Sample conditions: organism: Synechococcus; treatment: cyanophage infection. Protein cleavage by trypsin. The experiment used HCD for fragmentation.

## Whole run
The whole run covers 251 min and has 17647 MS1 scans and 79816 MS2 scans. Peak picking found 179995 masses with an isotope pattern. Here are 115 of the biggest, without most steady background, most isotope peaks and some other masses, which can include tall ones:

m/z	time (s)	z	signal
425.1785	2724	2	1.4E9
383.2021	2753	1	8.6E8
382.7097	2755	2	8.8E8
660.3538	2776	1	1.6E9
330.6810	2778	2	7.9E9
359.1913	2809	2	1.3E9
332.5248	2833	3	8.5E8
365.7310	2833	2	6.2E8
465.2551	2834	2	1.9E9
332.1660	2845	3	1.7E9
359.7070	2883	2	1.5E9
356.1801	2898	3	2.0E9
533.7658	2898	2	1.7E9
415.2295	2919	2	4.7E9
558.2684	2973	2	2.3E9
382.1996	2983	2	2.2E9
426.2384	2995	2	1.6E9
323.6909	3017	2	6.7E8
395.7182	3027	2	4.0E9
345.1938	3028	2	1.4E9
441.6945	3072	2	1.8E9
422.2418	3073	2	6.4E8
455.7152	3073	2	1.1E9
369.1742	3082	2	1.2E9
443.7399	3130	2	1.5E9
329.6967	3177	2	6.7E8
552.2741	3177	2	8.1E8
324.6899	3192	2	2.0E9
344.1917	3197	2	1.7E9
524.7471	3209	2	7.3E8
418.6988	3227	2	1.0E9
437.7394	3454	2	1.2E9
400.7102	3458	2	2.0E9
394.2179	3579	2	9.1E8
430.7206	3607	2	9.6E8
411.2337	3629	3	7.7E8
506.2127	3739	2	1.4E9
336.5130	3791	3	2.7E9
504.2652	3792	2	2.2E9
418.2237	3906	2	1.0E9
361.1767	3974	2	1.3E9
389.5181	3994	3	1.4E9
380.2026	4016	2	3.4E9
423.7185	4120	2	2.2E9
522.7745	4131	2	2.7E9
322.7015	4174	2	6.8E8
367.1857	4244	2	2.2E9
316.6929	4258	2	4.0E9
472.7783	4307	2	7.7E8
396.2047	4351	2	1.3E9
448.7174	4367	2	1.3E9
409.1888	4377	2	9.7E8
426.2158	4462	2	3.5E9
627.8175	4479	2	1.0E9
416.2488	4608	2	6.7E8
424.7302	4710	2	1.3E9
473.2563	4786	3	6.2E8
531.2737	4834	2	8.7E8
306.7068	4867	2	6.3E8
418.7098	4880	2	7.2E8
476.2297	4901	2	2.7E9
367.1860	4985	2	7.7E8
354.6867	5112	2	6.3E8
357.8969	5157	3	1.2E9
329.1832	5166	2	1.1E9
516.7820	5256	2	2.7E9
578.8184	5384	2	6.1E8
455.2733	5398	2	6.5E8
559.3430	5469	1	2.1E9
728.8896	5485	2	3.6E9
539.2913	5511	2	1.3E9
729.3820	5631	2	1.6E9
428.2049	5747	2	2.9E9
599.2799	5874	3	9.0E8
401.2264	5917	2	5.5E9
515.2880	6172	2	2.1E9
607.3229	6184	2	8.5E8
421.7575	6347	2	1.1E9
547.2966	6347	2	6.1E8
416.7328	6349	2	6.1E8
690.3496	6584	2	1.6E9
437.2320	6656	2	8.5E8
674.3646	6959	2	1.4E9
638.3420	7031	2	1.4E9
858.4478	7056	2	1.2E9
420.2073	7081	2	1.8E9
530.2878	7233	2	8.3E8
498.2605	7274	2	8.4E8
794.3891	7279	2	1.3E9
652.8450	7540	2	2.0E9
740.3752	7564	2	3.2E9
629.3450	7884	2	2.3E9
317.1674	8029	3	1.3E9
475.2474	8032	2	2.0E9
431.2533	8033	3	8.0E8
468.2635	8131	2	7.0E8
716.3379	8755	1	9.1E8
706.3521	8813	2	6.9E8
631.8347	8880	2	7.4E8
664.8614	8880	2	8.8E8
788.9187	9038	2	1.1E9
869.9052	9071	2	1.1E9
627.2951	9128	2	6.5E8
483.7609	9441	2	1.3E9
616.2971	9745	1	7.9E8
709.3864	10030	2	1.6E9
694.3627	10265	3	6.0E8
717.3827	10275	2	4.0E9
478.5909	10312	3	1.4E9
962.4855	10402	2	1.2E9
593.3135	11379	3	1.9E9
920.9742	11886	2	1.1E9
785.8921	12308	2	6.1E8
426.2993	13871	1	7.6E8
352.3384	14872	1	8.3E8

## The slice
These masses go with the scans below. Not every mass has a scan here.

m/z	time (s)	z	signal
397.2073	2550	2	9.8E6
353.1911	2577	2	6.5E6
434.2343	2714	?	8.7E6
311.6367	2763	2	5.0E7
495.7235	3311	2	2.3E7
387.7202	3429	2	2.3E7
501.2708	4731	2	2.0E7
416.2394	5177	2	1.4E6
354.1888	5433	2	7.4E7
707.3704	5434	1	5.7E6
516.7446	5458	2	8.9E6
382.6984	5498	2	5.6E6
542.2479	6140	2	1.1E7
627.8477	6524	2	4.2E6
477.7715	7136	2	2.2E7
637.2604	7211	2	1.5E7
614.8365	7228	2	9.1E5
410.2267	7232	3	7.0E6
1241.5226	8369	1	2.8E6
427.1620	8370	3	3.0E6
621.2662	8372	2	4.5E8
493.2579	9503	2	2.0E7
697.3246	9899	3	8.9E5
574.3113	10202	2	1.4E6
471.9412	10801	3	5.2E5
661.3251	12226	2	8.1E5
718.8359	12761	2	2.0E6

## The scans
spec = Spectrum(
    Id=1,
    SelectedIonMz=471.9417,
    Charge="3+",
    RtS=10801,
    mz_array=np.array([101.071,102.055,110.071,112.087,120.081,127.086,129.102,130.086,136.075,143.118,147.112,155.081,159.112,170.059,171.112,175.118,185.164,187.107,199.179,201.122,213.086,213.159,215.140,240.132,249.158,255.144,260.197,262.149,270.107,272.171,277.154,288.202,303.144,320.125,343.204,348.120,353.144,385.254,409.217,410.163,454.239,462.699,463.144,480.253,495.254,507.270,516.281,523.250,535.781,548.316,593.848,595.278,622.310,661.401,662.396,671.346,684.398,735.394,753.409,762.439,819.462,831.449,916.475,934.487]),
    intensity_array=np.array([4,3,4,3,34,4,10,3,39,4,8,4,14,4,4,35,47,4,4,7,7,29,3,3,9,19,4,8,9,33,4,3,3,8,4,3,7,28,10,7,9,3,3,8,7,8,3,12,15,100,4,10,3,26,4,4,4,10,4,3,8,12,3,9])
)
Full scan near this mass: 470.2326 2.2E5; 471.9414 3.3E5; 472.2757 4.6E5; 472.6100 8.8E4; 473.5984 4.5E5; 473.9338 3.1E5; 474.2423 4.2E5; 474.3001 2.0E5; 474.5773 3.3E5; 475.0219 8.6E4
Possible peptides:
  VIIGPDGTIYLPR (0.99)
Assigned peaks: 112.087 (immonium R-NH3); 127.086 (GP-CO internal); 136.075 (immonium Y); 143.118 (IG-CO internal); 155.081 (GP internal); 171.112 (IG internal); 175.118 (y1); 185.164 (a2); 213.086 (PD internal); 213.159 (b2); 215.140 (TI internal); 249.158 (IY-CO internal); 255.144 (y2-NH3); 270.107 (GPD internal); 272.171 (y2); 277.154 (IY internal); 385.254 (y3); 507.270 (y9-H2O 2+); 516.281 (y9 2+); 535.781 (y10-H2O 2+); 548.316 (y4); 661.401 (y5); 735.394 (b8-H2O); 753.409 (b8); 819.462 (y7); 934.487 (y8)

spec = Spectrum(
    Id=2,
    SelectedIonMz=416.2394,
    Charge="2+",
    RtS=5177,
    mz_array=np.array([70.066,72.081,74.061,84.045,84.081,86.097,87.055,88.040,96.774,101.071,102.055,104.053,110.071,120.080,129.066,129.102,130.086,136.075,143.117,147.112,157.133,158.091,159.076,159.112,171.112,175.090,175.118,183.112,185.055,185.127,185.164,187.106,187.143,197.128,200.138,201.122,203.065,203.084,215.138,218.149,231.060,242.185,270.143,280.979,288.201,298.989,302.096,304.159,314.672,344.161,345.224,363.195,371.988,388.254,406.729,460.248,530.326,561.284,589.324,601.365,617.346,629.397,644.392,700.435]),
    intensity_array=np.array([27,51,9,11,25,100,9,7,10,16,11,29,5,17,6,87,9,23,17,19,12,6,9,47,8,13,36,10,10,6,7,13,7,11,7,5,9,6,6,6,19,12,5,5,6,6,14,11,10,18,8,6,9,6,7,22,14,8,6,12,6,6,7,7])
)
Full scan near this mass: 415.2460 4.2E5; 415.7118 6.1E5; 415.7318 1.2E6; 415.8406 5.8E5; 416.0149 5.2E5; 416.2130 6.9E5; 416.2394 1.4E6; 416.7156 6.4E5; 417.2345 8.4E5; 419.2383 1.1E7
Possible peptides:
  MAQILQK (0.98)
Assigned peaks: 84.045 (immonium Q-NH3); 84.081 (immonium K-NH3); 86.097 (immonium L/I); 101.071 (immonium Q); 104.053 (immonium M); 129.102 (y1-H2O); 130.086 (y1-NH3); 147.112 (y1); 175.090 (a2); 203.084 (b2); 388.254 (y3); 629.397 (y5); 700.435 (y6)

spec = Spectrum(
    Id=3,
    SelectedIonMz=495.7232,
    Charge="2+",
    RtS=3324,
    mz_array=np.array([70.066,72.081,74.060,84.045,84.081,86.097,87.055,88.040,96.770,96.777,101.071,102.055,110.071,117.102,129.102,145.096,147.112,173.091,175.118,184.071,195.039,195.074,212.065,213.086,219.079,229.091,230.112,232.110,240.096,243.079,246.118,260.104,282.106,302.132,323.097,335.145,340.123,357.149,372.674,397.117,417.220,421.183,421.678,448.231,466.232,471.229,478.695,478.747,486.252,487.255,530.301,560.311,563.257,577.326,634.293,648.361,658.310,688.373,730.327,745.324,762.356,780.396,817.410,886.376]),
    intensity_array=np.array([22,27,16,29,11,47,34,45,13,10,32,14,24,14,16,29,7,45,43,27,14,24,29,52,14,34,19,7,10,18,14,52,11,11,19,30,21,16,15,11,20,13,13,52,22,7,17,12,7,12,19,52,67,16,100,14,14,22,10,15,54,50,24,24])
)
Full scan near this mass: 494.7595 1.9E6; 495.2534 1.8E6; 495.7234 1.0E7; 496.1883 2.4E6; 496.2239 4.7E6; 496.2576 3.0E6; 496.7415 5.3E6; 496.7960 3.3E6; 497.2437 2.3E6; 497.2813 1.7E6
Possible peptides:
  NNQADLC[+57.0215]R (0.99)
Assigned peaks: 84.045 (immonium Q-NH3); 86.097 (immonium L/I); 87.055 (a1); 88.040 (immonium D); 101.071 (immonium Q); 175.118 (y1); 212.065 (b2-NH3); 229.091 (b2); 335.145 (y2); 340.123 (b3-NH3); 357.149 (b3); 372.674 (y6-H2O 2+); 448.231 (y3); 563.257 (y4); 634.293 (y5); 745.324 (y6-NH3); 762.356 (y6)

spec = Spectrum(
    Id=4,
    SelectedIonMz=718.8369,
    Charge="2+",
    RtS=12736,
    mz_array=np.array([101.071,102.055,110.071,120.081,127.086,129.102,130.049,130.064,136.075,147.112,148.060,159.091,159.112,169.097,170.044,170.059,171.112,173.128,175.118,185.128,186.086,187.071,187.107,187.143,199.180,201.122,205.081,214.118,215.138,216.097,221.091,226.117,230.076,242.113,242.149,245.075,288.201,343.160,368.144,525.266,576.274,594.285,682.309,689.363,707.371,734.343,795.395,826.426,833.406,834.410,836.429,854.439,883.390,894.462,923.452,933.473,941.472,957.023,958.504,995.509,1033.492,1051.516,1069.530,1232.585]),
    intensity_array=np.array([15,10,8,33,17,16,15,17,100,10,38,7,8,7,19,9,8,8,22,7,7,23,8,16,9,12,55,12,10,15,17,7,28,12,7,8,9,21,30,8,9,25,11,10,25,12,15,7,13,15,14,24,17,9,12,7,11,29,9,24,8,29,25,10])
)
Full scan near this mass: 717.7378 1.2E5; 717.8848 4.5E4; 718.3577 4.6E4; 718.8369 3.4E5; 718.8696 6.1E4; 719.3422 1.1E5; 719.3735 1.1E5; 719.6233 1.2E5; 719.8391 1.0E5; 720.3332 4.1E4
Possible peptides:
  EDLVHLFSQYGE (0.99)
Assigned peaks: 101.071 (immonium Q); 102.055 (a1); 110.071 (immonium H); 120.081 (immonium F); 130.049 (y1-H2O); 136.075 (immonium Y); 148.060 (y1); 187.071 (y2-H2O); 205.081 (y2); 216.097 (SQ internal); 221.091 (YG internal); 245.075 (b2); 368.144 (y3); 576.274 (b5-H2O); 594.285 (b5); 689.363 (b6-H2O); 707.371 (b6); 836.429 (b7-H2O); 854.439 (b7); 923.452 (b8-H2O); 941.472 (b8); 1051.516 (b9-H2O); 1069.530 (b9); 1232.585 (b10)

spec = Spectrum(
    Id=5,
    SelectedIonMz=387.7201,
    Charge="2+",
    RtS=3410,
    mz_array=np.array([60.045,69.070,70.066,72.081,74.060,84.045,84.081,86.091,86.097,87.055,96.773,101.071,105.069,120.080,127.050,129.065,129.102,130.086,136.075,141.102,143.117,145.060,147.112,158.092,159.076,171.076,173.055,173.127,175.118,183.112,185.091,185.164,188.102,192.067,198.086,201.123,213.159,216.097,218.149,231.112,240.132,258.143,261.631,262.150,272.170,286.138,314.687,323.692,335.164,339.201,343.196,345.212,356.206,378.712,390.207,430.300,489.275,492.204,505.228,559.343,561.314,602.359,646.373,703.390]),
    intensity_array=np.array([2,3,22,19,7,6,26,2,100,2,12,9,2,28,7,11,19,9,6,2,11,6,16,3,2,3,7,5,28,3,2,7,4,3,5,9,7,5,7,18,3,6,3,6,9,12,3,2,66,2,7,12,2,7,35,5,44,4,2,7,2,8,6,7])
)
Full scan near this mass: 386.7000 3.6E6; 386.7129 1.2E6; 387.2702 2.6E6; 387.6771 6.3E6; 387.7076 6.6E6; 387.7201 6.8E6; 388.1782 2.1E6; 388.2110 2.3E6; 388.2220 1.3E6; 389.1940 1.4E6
Possible peptides:
  AGSELVAK (0.99)
Assigned peaks: 60.045 (immonium S); 72.081 (immonium V); 84.045 (immonium E-H2O); 84.081 (immonium K-NH3); 86.097 (immonium L/I); 101.071 (a2); 129.065 (b2); 129.102 (y1-H2O); 130.086 (y1-NH3); 147.112 (y1); 188.102 (a3); 198.086 (b3-H2O); 201.123 (y2-NH3); 216.097 (b3); 218.149 (y2); 314.687 (y6-H2O 2+); 323.692 (y6 2+); 343.196 (y7-H2O 2+); 378.712 (p-H2O 2+); 430.300 (y4); 559.343 (y5); 646.373 (y6); 703.390 (y7)

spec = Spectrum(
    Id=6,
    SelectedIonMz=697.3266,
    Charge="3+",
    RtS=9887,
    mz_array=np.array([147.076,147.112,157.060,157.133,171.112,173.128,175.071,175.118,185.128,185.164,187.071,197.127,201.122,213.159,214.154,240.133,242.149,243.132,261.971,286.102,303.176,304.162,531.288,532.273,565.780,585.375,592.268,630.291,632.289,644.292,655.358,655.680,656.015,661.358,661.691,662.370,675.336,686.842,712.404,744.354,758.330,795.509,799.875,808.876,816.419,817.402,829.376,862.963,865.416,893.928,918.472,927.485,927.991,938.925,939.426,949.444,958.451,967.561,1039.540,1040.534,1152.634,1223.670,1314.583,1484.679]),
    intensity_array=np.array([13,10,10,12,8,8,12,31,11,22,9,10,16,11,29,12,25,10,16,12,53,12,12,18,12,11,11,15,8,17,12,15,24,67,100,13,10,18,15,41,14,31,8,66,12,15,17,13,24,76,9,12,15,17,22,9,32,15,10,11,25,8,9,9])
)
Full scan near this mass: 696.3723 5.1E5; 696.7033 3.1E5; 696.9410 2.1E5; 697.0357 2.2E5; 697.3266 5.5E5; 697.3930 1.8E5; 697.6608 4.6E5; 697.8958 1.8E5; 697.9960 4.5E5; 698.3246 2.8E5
Possible peptides:
  SSEGLEDLEAAGREDLDQR (0.99)
Assigned peaks: 147.076 (a2); 157.060 (b2-H2O); 175.071 (b2); 175.118 (y1); 286.102 (b3-H2O); 303.176 (y2); 531.288 (y4); 565.780 (y10 2+); 686.842 (y12 2+); 744.354 (y13 2+); 758.330 (y6-NH3); 799.875 (y14-H2O 2+); 808.876 (y14 2+); 865.416 (y15 2+); 893.928 (y16 2+); 949.444 (y17-H2O 2+); 958.451 (y17 2+)

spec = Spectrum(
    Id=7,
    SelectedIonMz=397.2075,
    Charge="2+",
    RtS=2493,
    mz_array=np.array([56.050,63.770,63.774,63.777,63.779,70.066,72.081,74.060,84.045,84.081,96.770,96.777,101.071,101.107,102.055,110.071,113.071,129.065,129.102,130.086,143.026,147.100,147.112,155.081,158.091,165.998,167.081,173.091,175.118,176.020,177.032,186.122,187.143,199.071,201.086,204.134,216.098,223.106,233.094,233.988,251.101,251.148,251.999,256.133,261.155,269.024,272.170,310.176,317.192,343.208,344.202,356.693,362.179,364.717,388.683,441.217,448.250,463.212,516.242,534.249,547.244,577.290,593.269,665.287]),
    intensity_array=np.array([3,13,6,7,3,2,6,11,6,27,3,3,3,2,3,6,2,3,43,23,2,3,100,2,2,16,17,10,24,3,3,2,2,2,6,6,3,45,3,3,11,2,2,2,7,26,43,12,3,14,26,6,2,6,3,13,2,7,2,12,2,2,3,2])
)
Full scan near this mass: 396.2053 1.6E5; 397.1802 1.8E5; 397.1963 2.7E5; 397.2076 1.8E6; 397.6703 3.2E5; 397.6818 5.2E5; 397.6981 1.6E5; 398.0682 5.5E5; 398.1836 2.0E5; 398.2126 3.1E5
Possible peptides: no reliable match

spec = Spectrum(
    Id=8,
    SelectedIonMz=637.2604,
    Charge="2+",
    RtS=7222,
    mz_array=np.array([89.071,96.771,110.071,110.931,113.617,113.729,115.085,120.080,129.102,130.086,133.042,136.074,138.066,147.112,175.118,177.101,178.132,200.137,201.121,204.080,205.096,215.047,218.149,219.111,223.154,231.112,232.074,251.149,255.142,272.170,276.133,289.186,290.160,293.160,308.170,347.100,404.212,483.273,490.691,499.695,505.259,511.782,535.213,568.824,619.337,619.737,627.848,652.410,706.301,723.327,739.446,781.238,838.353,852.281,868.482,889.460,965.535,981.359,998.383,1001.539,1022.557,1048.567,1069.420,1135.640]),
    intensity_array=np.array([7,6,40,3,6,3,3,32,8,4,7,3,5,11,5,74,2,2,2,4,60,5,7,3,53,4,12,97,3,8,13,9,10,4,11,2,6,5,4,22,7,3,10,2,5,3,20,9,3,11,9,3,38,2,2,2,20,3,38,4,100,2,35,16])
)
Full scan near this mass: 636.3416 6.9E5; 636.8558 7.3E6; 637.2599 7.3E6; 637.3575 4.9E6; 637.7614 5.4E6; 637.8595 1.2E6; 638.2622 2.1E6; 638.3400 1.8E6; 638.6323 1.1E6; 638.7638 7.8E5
Possible peptides:
  GFAC[+57.0215]DW[+31.9898]TDAAK (0.90)
Assigned peaks: 120.080 (immonium F); 129.102 (y1-H2O); 130.086 (y1-NH3); 133.042 (immonium C(cam)); 147.112 (y1); 177.101 (a2); 200.137 (y2-H2O); 201.121 (y2-NH3); 204.080 (AC[+57.0215]-CO internal); 205.096 (b2); 218.149 (y2); 219.111 (FA internal); 232.074 (AC[+57.0215] internal); 276.133 (b3); 289.186 (y3); 347.100 (AC[+57.0215]D internal); 404.212 (y4); 490.691 (y8-H2O 2+); 499.695 (y8 2+); 505.259 (y5); 535.213 (y9 2+); 706.301 (y6-NH3); 723.327 (y6); 838.353 (y7); 981.359 (y8-NH3); 998.383 (y8); 1069.420 (y9)

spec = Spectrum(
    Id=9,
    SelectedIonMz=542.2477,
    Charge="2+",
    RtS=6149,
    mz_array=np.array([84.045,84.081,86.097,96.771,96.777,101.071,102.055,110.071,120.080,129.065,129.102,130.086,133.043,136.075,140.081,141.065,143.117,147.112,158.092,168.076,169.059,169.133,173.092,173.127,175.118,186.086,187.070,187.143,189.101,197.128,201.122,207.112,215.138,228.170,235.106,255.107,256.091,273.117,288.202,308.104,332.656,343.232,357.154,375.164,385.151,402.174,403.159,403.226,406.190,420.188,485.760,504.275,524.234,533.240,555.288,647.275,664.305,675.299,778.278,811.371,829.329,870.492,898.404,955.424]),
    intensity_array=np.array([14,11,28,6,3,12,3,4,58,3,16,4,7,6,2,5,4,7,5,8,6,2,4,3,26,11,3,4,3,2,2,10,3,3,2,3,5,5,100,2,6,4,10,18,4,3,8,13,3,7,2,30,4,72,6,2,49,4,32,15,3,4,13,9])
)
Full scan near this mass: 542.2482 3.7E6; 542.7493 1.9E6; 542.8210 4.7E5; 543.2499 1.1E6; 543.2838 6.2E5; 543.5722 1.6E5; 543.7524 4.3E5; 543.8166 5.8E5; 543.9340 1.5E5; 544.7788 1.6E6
Possible peptides:
  QGSFC[+57.0215]TDIR (0.99)
Assigned peaks: 84.045 (immonium Q-NH3); 86.097 (immonium L/I); 101.071 (a1); 120.080 (immonium F); 133.043 (immonium C(cam)); 158.092 (a2); 168.076 (b2-H2O); 169.059 (b2-NH3); 175.118 (y1); 186.086 (b2); 207.112 (SF-CO internal); 235.106 (SF internal); 255.107 (b3-H2O); 256.091 (b3-NH3); 273.117 (b3); 288.202 (y2); 308.104 (FC[+57.0215] internal); 332.656 (y5 2+); 402.174 (b4-H2O); 403.159 (b4-NH3); 403.226 (y3); 406.190 (y6 2+); 420.188 (b4); 504.275 (y4); 533.240 (p-H2O 2+); 647.275 (y5-NH3); 664.305 (y5); 778.278 (b7-H2O); 811.371 (y6); 898.404 (y7); 955.424 (y8)

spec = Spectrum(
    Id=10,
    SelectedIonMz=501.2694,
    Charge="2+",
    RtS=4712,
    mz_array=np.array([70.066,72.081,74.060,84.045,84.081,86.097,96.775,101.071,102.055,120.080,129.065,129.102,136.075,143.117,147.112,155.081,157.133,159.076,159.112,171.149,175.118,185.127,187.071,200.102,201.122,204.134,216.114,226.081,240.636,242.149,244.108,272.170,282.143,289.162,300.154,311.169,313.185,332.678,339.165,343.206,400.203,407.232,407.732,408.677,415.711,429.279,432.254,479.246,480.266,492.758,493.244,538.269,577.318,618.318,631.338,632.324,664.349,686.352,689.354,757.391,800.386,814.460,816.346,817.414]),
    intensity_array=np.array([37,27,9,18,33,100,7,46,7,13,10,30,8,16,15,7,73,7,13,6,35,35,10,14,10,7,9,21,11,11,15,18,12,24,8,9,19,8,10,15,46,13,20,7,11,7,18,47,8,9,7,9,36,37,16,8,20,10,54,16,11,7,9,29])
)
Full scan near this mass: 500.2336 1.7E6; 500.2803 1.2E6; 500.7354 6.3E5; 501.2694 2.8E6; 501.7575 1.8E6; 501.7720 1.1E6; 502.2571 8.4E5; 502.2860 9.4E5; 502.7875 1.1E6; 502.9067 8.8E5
Possible peptides:
  ALQAGESGLR (0.99)
Assigned peaks: 84.045 (immonium E-H2O); 86.097 (immonium L/I); 101.071 (immonium Q); 102.055 (immonium E); 157.133 (a2); 175.118 (y1); 185.127 (b2); 313.185 (b3); 400.203 (y8-H2O 2+); 432.254 (y4); 492.758 (p-NH3 2+); 618.318 (y6); 689.354 (y7); 800.386 (y8-NH3); 817.414 (y8)

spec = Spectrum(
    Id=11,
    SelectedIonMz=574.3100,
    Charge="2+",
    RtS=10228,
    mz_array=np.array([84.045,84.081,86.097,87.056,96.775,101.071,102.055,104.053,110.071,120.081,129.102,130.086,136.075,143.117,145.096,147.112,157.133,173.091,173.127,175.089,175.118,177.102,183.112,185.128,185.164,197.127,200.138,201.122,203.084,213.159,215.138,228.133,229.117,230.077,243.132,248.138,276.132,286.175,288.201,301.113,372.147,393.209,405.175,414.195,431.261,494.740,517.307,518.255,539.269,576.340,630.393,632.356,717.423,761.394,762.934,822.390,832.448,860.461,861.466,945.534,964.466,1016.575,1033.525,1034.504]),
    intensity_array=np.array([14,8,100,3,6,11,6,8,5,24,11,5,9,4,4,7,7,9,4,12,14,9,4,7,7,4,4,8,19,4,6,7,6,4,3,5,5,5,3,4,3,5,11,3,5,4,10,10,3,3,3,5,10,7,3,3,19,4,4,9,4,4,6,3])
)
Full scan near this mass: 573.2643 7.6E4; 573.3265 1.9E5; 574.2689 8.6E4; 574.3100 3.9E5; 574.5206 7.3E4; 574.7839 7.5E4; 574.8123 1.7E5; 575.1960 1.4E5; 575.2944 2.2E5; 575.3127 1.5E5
Possible peptides:
  MAIDSLSALAR (0.99)
Assigned peaks: 86.097 (immonium L/I); 104.053 (immonium M); 175.089 (a2); 175.118 (y1); 203.084 (b2); 517.307 (y5); 630.393 (y6); 717.423 (y7); 832.448 (y8); 945.534 (y9); 1016.575 (y10)

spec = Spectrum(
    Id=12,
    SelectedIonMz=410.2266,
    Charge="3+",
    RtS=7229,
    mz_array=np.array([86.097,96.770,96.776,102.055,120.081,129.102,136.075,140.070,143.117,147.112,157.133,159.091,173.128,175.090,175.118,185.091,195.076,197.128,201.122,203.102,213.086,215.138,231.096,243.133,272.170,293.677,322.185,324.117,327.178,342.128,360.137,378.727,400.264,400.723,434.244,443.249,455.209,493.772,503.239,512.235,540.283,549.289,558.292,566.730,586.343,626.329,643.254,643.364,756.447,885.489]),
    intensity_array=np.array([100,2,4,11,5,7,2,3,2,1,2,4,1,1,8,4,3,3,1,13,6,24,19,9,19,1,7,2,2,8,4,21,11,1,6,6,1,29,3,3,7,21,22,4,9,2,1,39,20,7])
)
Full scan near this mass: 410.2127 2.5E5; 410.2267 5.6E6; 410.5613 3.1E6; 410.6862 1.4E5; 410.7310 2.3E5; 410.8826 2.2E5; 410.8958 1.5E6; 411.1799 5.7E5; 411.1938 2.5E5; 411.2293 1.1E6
Possible peptides:
  IETELGWKPR (0.99)
Assigned peaks: 86.097 (immonium L/I); 102.055 (immonium E); 159.091 (immonium W); 175.118 (y1); 203.102 (ET-CO internal); 213.086 (ET-H2O internal); 215.138 (a2); 231.096 (ET internal); 243.133 (b2); 272.170 (y2); 293.677 (y4 2+); 322.185 (y5 2+); 342.128 (ETE-H2O internal); 360.137 (ETE internal); 378.727 (y6 2+); 400.264 (y3); 434.244 (y7-H2O 2+); 443.249 (y7 2+); 455.209 (b4-H2O); 493.772 (y8 2+); 549.289 (y9-H2O 2+); 558.292 (y9 2+); 586.343 (y4); 643.364 (y5); 756.447 (y6); 885.489 (y7)

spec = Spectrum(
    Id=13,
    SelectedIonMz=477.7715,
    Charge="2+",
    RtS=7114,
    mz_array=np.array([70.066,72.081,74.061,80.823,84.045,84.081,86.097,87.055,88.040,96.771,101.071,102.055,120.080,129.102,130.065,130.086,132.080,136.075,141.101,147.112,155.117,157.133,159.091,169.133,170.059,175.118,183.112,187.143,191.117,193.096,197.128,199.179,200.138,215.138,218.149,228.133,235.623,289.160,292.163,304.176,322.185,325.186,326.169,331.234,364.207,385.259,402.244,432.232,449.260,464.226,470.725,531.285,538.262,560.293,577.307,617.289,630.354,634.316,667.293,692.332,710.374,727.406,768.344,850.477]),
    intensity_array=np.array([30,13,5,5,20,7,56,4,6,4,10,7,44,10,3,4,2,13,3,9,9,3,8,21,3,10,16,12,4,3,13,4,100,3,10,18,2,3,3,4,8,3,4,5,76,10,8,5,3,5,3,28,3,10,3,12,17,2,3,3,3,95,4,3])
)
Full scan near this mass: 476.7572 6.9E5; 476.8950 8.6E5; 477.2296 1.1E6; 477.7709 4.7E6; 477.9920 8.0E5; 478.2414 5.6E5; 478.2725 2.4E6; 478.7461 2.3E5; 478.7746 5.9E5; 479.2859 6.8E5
Possible peptides:
  NLPVELNR (0.99)
Assigned peaks: 70.066 (immonium P); 72.081 (immonium V); 84.045 (immonium E-H2O); 86.097 (immonium L/I); 87.055 (a1); 102.055 (immonium E); 169.133 (PV-CO internal); 175.118 (y1); 197.128 (PV internal); 200.138 (a2); 228.133 (b2); 289.160 (y2); 325.186 (b3); 326.169 (PVE internal); 364.207 (y6 2+); 402.244 (y3); 531.285 (y4); 630.354 (y5); 710.374 (y6-NH3); 727.406 (y6)

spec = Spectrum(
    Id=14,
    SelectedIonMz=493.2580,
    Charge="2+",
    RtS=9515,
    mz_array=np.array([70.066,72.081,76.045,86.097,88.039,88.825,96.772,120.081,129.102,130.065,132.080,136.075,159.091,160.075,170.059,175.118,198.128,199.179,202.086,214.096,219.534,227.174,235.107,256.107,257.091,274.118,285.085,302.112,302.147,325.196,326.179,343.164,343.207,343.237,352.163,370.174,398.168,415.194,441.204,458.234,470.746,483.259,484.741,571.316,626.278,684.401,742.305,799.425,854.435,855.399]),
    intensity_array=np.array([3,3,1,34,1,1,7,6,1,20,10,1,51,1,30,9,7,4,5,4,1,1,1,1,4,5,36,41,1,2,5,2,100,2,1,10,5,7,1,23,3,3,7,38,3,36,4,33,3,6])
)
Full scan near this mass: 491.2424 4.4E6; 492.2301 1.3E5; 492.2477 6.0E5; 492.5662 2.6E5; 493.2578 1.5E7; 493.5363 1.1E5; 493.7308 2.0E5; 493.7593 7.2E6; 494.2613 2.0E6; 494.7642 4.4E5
Possible peptides:
  WDIIDPAR (0.99)
Assigned peaks: 70.066 (immonium P); 86.097 (immonium L/I); 88.039 (immonium D); 159.091 (immonium W); 175.118 (y1); 199.179 (II-CO internal); 227.174 (II internal); 274.118 (a2); 302.112 (b2); 325.196 (y3-H2O); 326.179 (y3-NH3); 343.207 (y3); 415.194 (b3); 441.204 (y4-NH3); 458.234 (y4); 484.741 (p-NH3 2+); 571.316 (y5); 684.401 (y6); 799.425 (y7)

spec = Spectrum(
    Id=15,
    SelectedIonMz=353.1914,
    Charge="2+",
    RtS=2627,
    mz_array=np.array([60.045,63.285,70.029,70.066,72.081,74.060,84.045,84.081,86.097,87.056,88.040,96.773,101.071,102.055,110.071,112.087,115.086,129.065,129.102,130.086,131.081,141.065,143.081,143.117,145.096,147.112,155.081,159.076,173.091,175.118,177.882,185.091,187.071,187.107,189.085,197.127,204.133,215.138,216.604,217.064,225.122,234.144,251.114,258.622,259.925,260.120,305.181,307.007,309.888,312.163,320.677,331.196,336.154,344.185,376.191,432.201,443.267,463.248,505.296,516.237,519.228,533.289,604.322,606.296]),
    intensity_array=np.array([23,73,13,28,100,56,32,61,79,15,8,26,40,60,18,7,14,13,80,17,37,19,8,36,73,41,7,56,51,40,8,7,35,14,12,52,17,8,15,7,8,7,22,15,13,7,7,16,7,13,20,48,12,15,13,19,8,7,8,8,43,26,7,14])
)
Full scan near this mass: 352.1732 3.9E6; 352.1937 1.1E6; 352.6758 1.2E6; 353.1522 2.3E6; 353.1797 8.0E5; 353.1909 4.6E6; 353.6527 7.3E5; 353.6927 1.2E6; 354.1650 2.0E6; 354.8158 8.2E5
Possible peptides:
  TATTPSK (0.99)
Assigned peaks: 60.045 (immonium S); 70.066 (immonium P); 74.060 (a1); 84.081 (immonium K-NH3); 129.102 (y1-H2O); 130.086 (y1-NH3); 145.096 (a2); 147.112 (y1); 155.081 (b2-H2O); 173.091 (b2); 234.144 (y2); 331.196 (y3); 344.185 (p-H2O 2+); 533.289 (y5); 604.322 (y6)

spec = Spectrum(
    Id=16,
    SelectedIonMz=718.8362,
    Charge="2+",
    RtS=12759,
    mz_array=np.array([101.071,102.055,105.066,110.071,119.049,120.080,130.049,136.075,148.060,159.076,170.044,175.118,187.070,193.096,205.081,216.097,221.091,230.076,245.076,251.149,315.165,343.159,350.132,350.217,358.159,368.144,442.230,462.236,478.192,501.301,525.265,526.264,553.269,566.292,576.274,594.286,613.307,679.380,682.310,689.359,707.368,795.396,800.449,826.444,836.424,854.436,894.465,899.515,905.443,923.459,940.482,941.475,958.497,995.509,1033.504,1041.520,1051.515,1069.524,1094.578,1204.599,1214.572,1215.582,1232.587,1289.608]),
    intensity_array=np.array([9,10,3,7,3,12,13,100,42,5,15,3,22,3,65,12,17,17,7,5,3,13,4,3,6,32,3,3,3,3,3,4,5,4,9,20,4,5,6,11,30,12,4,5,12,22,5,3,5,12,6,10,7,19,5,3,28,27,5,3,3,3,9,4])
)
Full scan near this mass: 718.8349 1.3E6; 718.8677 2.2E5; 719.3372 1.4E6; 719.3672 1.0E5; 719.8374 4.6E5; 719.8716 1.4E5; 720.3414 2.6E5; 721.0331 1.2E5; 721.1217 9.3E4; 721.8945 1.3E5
The same precursor as scan 4 and at about the same time. Recurring here: scan 4's b6, b7, b8, b9, b10, y1, y2 and y3.
Possible peptides:
  EDLVHLFSQYGE (0.99)
Assigned peaks: 101.071 (immonium Q); 102.055 (a1); 110.071 (immonium H); 120.080 (immonium F); 130.049 (y1-H2O); 136.075 (immonium Y); 148.060 (y1); 187.070 (y2-H2O); 193.096 (YG-CO internal); 205.081 (y2); 216.097 (SQ internal); 221.091 (YG internal); 245.076 (b2); 251.149 (HL internal); 350.132 (y3-H2O); 350.217 (LVH internal); 358.159 (b3); 368.144 (y3); 462.236 (b8-H2O 2+); 478.192 (y4-H2O); 526.264 (b9-H2O 2+); 566.292 (a5); 576.274 (b5-H2O); 594.286 (b5); 689.359 (b6-H2O); 707.368 (b6); 826.444 (a7); 836.424 (b7-H2O); 854.436 (b7); 923.459 (b8-H2O); 941.475 (b8); 1051.515 (b9-H2O); 1069.524 (b9); 1204.599 (a10); 1214.572 (b10-H2O); 1215.582 (b10-H2O iso1); 1232.587 (b10); 1289.608 (b11)

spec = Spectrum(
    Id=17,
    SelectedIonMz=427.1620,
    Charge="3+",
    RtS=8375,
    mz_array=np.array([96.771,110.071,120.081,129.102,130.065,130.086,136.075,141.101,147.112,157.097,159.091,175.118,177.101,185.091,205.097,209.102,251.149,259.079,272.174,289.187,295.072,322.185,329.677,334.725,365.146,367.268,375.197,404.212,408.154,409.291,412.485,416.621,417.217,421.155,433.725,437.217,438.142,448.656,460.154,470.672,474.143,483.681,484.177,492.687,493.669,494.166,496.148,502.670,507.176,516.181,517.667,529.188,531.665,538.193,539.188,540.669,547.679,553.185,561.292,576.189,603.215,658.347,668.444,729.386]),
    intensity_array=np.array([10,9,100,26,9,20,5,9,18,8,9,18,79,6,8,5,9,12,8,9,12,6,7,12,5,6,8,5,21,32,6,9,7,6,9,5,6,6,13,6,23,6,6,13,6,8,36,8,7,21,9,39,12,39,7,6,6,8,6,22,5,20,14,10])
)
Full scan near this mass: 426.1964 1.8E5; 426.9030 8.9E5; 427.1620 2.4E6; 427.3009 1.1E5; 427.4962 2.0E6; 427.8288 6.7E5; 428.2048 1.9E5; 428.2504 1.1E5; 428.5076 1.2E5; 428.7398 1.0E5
Against scan 8, this peptide measures about 5.96 Da heavier. Shared peaks include scan 8's b2, y1, y3 and y4. Shifted by that mass, divided by the ion's charge: scan 8's y8 2+ to 502.670, y9 2+ to 538.193.
Possible peptides:
  GFAC[+57.0215]DWTDAAK, carrying a calcium ion in place of two protons (+37.947 Da) at an undetermined site (0.90)
Assigned peaks: 120.081 (immonium F); 129.102 (y1-H2O); 130.086 (y1-NH3); 147.112 (y1); 159.091 (immonium W); 177.101 (a2); 205.097 (b2); 289.187 (y3); 404.212 (y4); 408.154 (y10 3+); 421.155 (p-H2O 3+); 493.669 (y8-H2O 2+); 494.166 (y8-NH3 2+); 502.670 (y8 2+); 529.188 (y9-H2O 2+); 538.193 (y9 2+); 603.215 (y10-NH3 2+)

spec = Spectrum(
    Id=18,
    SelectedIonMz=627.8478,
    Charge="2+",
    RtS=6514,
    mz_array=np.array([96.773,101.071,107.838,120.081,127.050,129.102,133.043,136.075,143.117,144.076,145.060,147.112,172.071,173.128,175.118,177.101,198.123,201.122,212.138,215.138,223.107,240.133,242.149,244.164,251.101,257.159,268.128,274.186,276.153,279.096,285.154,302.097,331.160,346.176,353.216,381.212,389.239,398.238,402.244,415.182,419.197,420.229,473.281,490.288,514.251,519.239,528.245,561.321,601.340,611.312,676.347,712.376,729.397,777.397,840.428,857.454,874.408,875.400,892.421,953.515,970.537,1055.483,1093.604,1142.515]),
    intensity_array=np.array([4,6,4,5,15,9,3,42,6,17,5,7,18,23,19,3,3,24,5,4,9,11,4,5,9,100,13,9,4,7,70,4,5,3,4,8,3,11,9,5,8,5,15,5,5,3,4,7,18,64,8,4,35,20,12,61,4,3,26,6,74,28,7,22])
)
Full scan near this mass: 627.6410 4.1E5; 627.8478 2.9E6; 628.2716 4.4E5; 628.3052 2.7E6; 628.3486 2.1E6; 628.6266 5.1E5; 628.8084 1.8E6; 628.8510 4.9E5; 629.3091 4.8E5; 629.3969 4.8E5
Possible peptides:
  [+57.0215]-NLLQQQAQVR (0.80)
Assigned peaks: 101.071 (immonium Q); 144.076 (a1); 172.071 (b1); 175.118 (y1); 242.149 (LQ internal); 257.159 (a2); 268.128 (b2-NH3); 274.186 (y2); 285.154 (b2); 381.212 (b3-NH3); 398.238 (b3); 402.244 (y3); 473.281 (y4); 601.340 (y5); 712.376 (y6-NH3); 729.397 (y6); 840.428 (y7-NH3); 857.454 (y7); 953.515 (y8-NH3); 970.537 (y8)

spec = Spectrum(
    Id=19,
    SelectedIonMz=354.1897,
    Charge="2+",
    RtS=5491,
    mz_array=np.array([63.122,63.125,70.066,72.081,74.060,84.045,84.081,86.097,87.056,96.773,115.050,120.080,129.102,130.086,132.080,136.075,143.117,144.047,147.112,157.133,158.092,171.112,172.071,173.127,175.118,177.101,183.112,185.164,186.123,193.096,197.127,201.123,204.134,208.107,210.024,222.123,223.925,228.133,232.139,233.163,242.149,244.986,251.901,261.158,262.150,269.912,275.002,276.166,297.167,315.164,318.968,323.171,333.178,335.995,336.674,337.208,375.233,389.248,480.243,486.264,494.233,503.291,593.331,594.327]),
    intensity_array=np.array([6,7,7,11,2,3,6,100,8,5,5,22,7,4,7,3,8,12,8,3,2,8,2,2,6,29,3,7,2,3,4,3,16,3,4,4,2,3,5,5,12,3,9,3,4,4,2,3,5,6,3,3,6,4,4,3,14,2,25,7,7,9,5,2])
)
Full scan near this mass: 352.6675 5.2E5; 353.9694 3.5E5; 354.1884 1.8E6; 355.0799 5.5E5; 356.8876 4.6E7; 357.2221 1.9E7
Possible peptides:
  GGLFEGK (0.98)
Assigned peaks: 84.045 (immonium E-H2O); 84.081 (immonium K-NH3); 86.097 (immonium L/I); 87.056 (a2); 115.050 (b2); 120.080 (immonium F); 129.102 (y1-H2O); 130.086 (y1-NH3); 143.117 (GL-CO internal); 147.112 (y1); 171.112 (GL internal); 186.123 (y2-H2O); 204.134 (y2); 228.133 (b3); 233.163 (LF-CO internal); 261.158 (LF internal); 297.167 (y5 2+); 315.164 (y3-H2O); 333.178 (y3); 480.243 (y4); 593.331 (y5)

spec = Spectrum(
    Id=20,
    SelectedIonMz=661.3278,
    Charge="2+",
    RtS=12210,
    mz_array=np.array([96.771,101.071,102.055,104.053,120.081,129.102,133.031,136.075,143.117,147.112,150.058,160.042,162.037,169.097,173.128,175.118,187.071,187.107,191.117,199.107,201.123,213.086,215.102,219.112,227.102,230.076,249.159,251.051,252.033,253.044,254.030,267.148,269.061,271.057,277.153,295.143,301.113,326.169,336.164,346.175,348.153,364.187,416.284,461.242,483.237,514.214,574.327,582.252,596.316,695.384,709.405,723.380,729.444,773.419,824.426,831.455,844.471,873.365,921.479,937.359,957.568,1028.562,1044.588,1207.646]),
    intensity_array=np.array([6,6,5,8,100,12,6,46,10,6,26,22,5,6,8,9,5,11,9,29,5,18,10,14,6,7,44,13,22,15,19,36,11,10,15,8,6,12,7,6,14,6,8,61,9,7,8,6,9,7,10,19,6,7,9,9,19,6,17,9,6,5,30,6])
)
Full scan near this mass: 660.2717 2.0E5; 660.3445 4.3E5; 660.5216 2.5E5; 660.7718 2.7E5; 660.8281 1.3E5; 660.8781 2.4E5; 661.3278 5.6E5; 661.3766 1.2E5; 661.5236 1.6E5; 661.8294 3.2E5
Possible peptides:
  FAELIQAADNVM (0.99)
Assigned peaks: 101.071 (immonium Q); 102.055 (immonium E); 104.053 (immonium M); 120.081 (immonium F); 150.058 (y1); 191.117 (a2); 219.112 (b2); 301.113 (ADN internal); 348.153 (b3); 461.242 (b4); 574.327 (b5); 773.419 (b7); 844.471 (b8)

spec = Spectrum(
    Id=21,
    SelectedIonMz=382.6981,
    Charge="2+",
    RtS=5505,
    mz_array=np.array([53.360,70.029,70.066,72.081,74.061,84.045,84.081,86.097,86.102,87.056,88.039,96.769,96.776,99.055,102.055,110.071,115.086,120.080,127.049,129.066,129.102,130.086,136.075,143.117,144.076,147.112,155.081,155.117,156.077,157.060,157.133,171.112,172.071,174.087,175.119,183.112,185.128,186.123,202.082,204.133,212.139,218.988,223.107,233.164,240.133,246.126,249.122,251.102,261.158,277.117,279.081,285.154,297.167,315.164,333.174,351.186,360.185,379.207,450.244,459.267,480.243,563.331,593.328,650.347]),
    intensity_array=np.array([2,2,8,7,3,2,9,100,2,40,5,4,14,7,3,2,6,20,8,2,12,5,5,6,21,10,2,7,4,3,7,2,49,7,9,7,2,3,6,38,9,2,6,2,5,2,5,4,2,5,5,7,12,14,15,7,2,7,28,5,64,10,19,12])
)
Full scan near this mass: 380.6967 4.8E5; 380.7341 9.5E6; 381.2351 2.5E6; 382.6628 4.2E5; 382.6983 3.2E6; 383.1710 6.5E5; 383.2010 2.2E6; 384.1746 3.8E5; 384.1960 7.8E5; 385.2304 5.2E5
Relative to scan 19, the neutral mass is about 57.02 Da heavier. The peaks in common include that scan's y1, y2, y3, y4, y5 and y5 2+. Shifted by that mass: scan 19's b2 to 172.071, b3 to 285.154.
Possible peptides:
  [+57.0215]-GGLFEGK (0.85)
Assigned peaks: 84.045 (immonium E-H2O); 84.081 (immonium K-NH3); 86.097 (immonium L/I); 87.056 (a1); 102.055 (immonium E); 120.080 (immonium F); 129.102 (y1-H2O); 130.086 (y1-NH3); 143.117 (GL-CO internal); 144.076 (a2); 147.112 (y1); 171.112 (GL internal); 172.071 (b2); 186.123 (y2-H2O); 204.133 (y2); 233.164 (LF-CO internal); 249.122 (FE-CO internal); 261.158 (LF internal); 277.117 (FE internal); 285.154 (b3); 297.167 (y5 2+); 315.164 (y3-H2O); 333.174 (y3); 480.243 (y4); 593.328 (y5); 650.347 (y6)

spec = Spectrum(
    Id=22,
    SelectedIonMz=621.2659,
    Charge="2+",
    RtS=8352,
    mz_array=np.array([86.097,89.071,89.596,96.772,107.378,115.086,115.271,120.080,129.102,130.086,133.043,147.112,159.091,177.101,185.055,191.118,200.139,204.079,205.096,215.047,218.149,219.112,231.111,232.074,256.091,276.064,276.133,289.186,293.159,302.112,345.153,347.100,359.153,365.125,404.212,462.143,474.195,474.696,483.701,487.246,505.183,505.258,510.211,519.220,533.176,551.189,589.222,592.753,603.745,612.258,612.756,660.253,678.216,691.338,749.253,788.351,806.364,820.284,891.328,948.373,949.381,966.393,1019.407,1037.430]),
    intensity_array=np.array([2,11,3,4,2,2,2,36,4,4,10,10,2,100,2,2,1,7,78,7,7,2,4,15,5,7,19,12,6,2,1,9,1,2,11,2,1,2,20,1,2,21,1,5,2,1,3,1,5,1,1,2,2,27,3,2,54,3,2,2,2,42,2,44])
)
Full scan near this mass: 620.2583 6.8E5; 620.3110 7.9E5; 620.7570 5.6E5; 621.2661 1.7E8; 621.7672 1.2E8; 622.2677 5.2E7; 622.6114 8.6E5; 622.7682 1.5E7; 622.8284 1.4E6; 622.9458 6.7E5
Compared with scan 8, this peptide measures about 31.99 Da lighter. Shared peaks include scan 8's b2, b3, y1, y2, y3, y4 and y5. Moved by the same mass, divided by the ion's charge: scan 8's y6 to 691.338, y7 to 806.364, y8 to 966.393, y8 2+ to 483.701, y9 to 1037.430.
Possible peptides:
  GFAC[+57.0215]DWTDAAK (0.99)
Assigned peaks: 120.080 (immonium F); 129.102 (y1-H2O); 130.086 (y1-NH3); 133.043 (immonium C(cam)); 147.112 (y1); 159.091 (immonium W); 177.101 (a2); 191.118 (FA-CO internal); 200.139 (y2-H2O); 204.079 (AC[+57.0215]-CO internal); 205.096 (b2); 218.149 (y2); 219.112 (FA internal); 232.074 (AC[+57.0215] internal); 276.064 (C[+57.0215]D internal); 276.133 (b3); 289.186 (y3); 302.112 (DW internal); 347.100 (AC[+57.0215]D internal); 359.153 (TDAA internal); 404.212 (y4); 462.143 (C[+57.0215]DW internal); 474.195 (WTDA internal); 474.696 (y8-H2O 2+); 483.701 (y8 2+); 487.246 (y5-H2O); 505.258 (y5); 510.211 (y9-H2O 2+); 519.220 (y9 2+); 533.176 (b5-H2O); 551.189 (b5); 592.753 (y10 2+); 612.258 (p-H2O 2+); 612.756 (p-NH3 2+); 691.338 (y6); 788.351 (y7-H2O); 806.364 (y7); 966.393 (y8); 1037.430 (y9)

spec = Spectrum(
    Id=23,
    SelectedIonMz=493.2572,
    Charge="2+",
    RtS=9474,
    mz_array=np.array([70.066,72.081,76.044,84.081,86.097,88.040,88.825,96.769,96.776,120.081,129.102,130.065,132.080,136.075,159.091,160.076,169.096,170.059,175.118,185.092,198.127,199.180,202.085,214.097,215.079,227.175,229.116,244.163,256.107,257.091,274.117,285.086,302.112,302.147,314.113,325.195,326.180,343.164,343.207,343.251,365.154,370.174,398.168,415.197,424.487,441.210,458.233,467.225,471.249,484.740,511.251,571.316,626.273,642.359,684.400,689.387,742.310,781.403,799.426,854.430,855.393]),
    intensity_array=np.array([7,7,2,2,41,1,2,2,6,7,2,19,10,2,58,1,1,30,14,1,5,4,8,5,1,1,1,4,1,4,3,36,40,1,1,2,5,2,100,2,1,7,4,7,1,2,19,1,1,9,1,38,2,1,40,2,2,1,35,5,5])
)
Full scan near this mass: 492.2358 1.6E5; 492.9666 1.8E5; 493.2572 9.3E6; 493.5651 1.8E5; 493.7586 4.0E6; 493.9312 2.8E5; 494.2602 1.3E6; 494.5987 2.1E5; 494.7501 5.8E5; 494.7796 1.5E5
The same precursor as scan 14. The peaks in common include scan 14's b2, b3, y1, y3, y4, y5, y6 and y7.
Possible peptides:
  WDIIDPAR (0.99)
Assigned peaks: 70.066 (immonium P); 86.097 (immonium L/I); 88.040 (immonium D); 159.091 (immonium W); 169.096 (PA internal); 175.118 (y1); 199.180 (II-CO internal); 227.175 (II internal); 229.116 (DI internal); 274.117 (a2); 302.112 (b2); 325.195 (y3-H2O); 326.180 (y3-NH3); 343.207 (y3); 415.197 (b3); 441.210 (y4-NH3); 458.233 (y4); 484.740 (p-NH3 2+); 571.316 (y5); 684.400 (y6); 799.426 (y7)

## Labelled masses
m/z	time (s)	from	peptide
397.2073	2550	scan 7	unknown
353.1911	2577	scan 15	TATTPSK
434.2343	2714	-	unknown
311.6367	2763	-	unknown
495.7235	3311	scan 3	NNQADLC[+57.0215]R
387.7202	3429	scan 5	AGSELVAK
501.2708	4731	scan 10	ALQAGESGLR
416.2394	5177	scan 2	MAQILQK
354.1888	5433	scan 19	GGLFEGK
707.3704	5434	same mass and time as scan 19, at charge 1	GGLFEGK
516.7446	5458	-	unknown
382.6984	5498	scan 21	[+57.0215]-GGLFEGK
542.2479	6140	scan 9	QGSFC[+57.0215]TDIR
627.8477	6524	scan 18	[+57.0215]-NLLQQQAQVR (uncertain)
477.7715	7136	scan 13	NLPVELNR
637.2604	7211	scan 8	GFAC[+57.0215]DW[+31.9898]TDAAK
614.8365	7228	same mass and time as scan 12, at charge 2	IETELGWKPR
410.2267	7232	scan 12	IETELGWKPR
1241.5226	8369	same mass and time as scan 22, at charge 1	GFAC[+57.0215]DWTDAAK
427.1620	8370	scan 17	GFAC[+57.0215]DWTDAAK with a calcium ion in place of two protons (+37.947 Da); the site is not settled
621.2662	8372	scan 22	GFAC[+57.0215]DWTDAAK
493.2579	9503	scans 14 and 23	WDIIDPAR
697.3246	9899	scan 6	SSEGLEDLEAAGREDLDQR
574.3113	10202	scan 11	MAIDSLSALAR
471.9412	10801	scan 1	VIIGPDGTIYLPR
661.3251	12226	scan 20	FAELIQAADNVM
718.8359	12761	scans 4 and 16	EDLVHLFSQYGE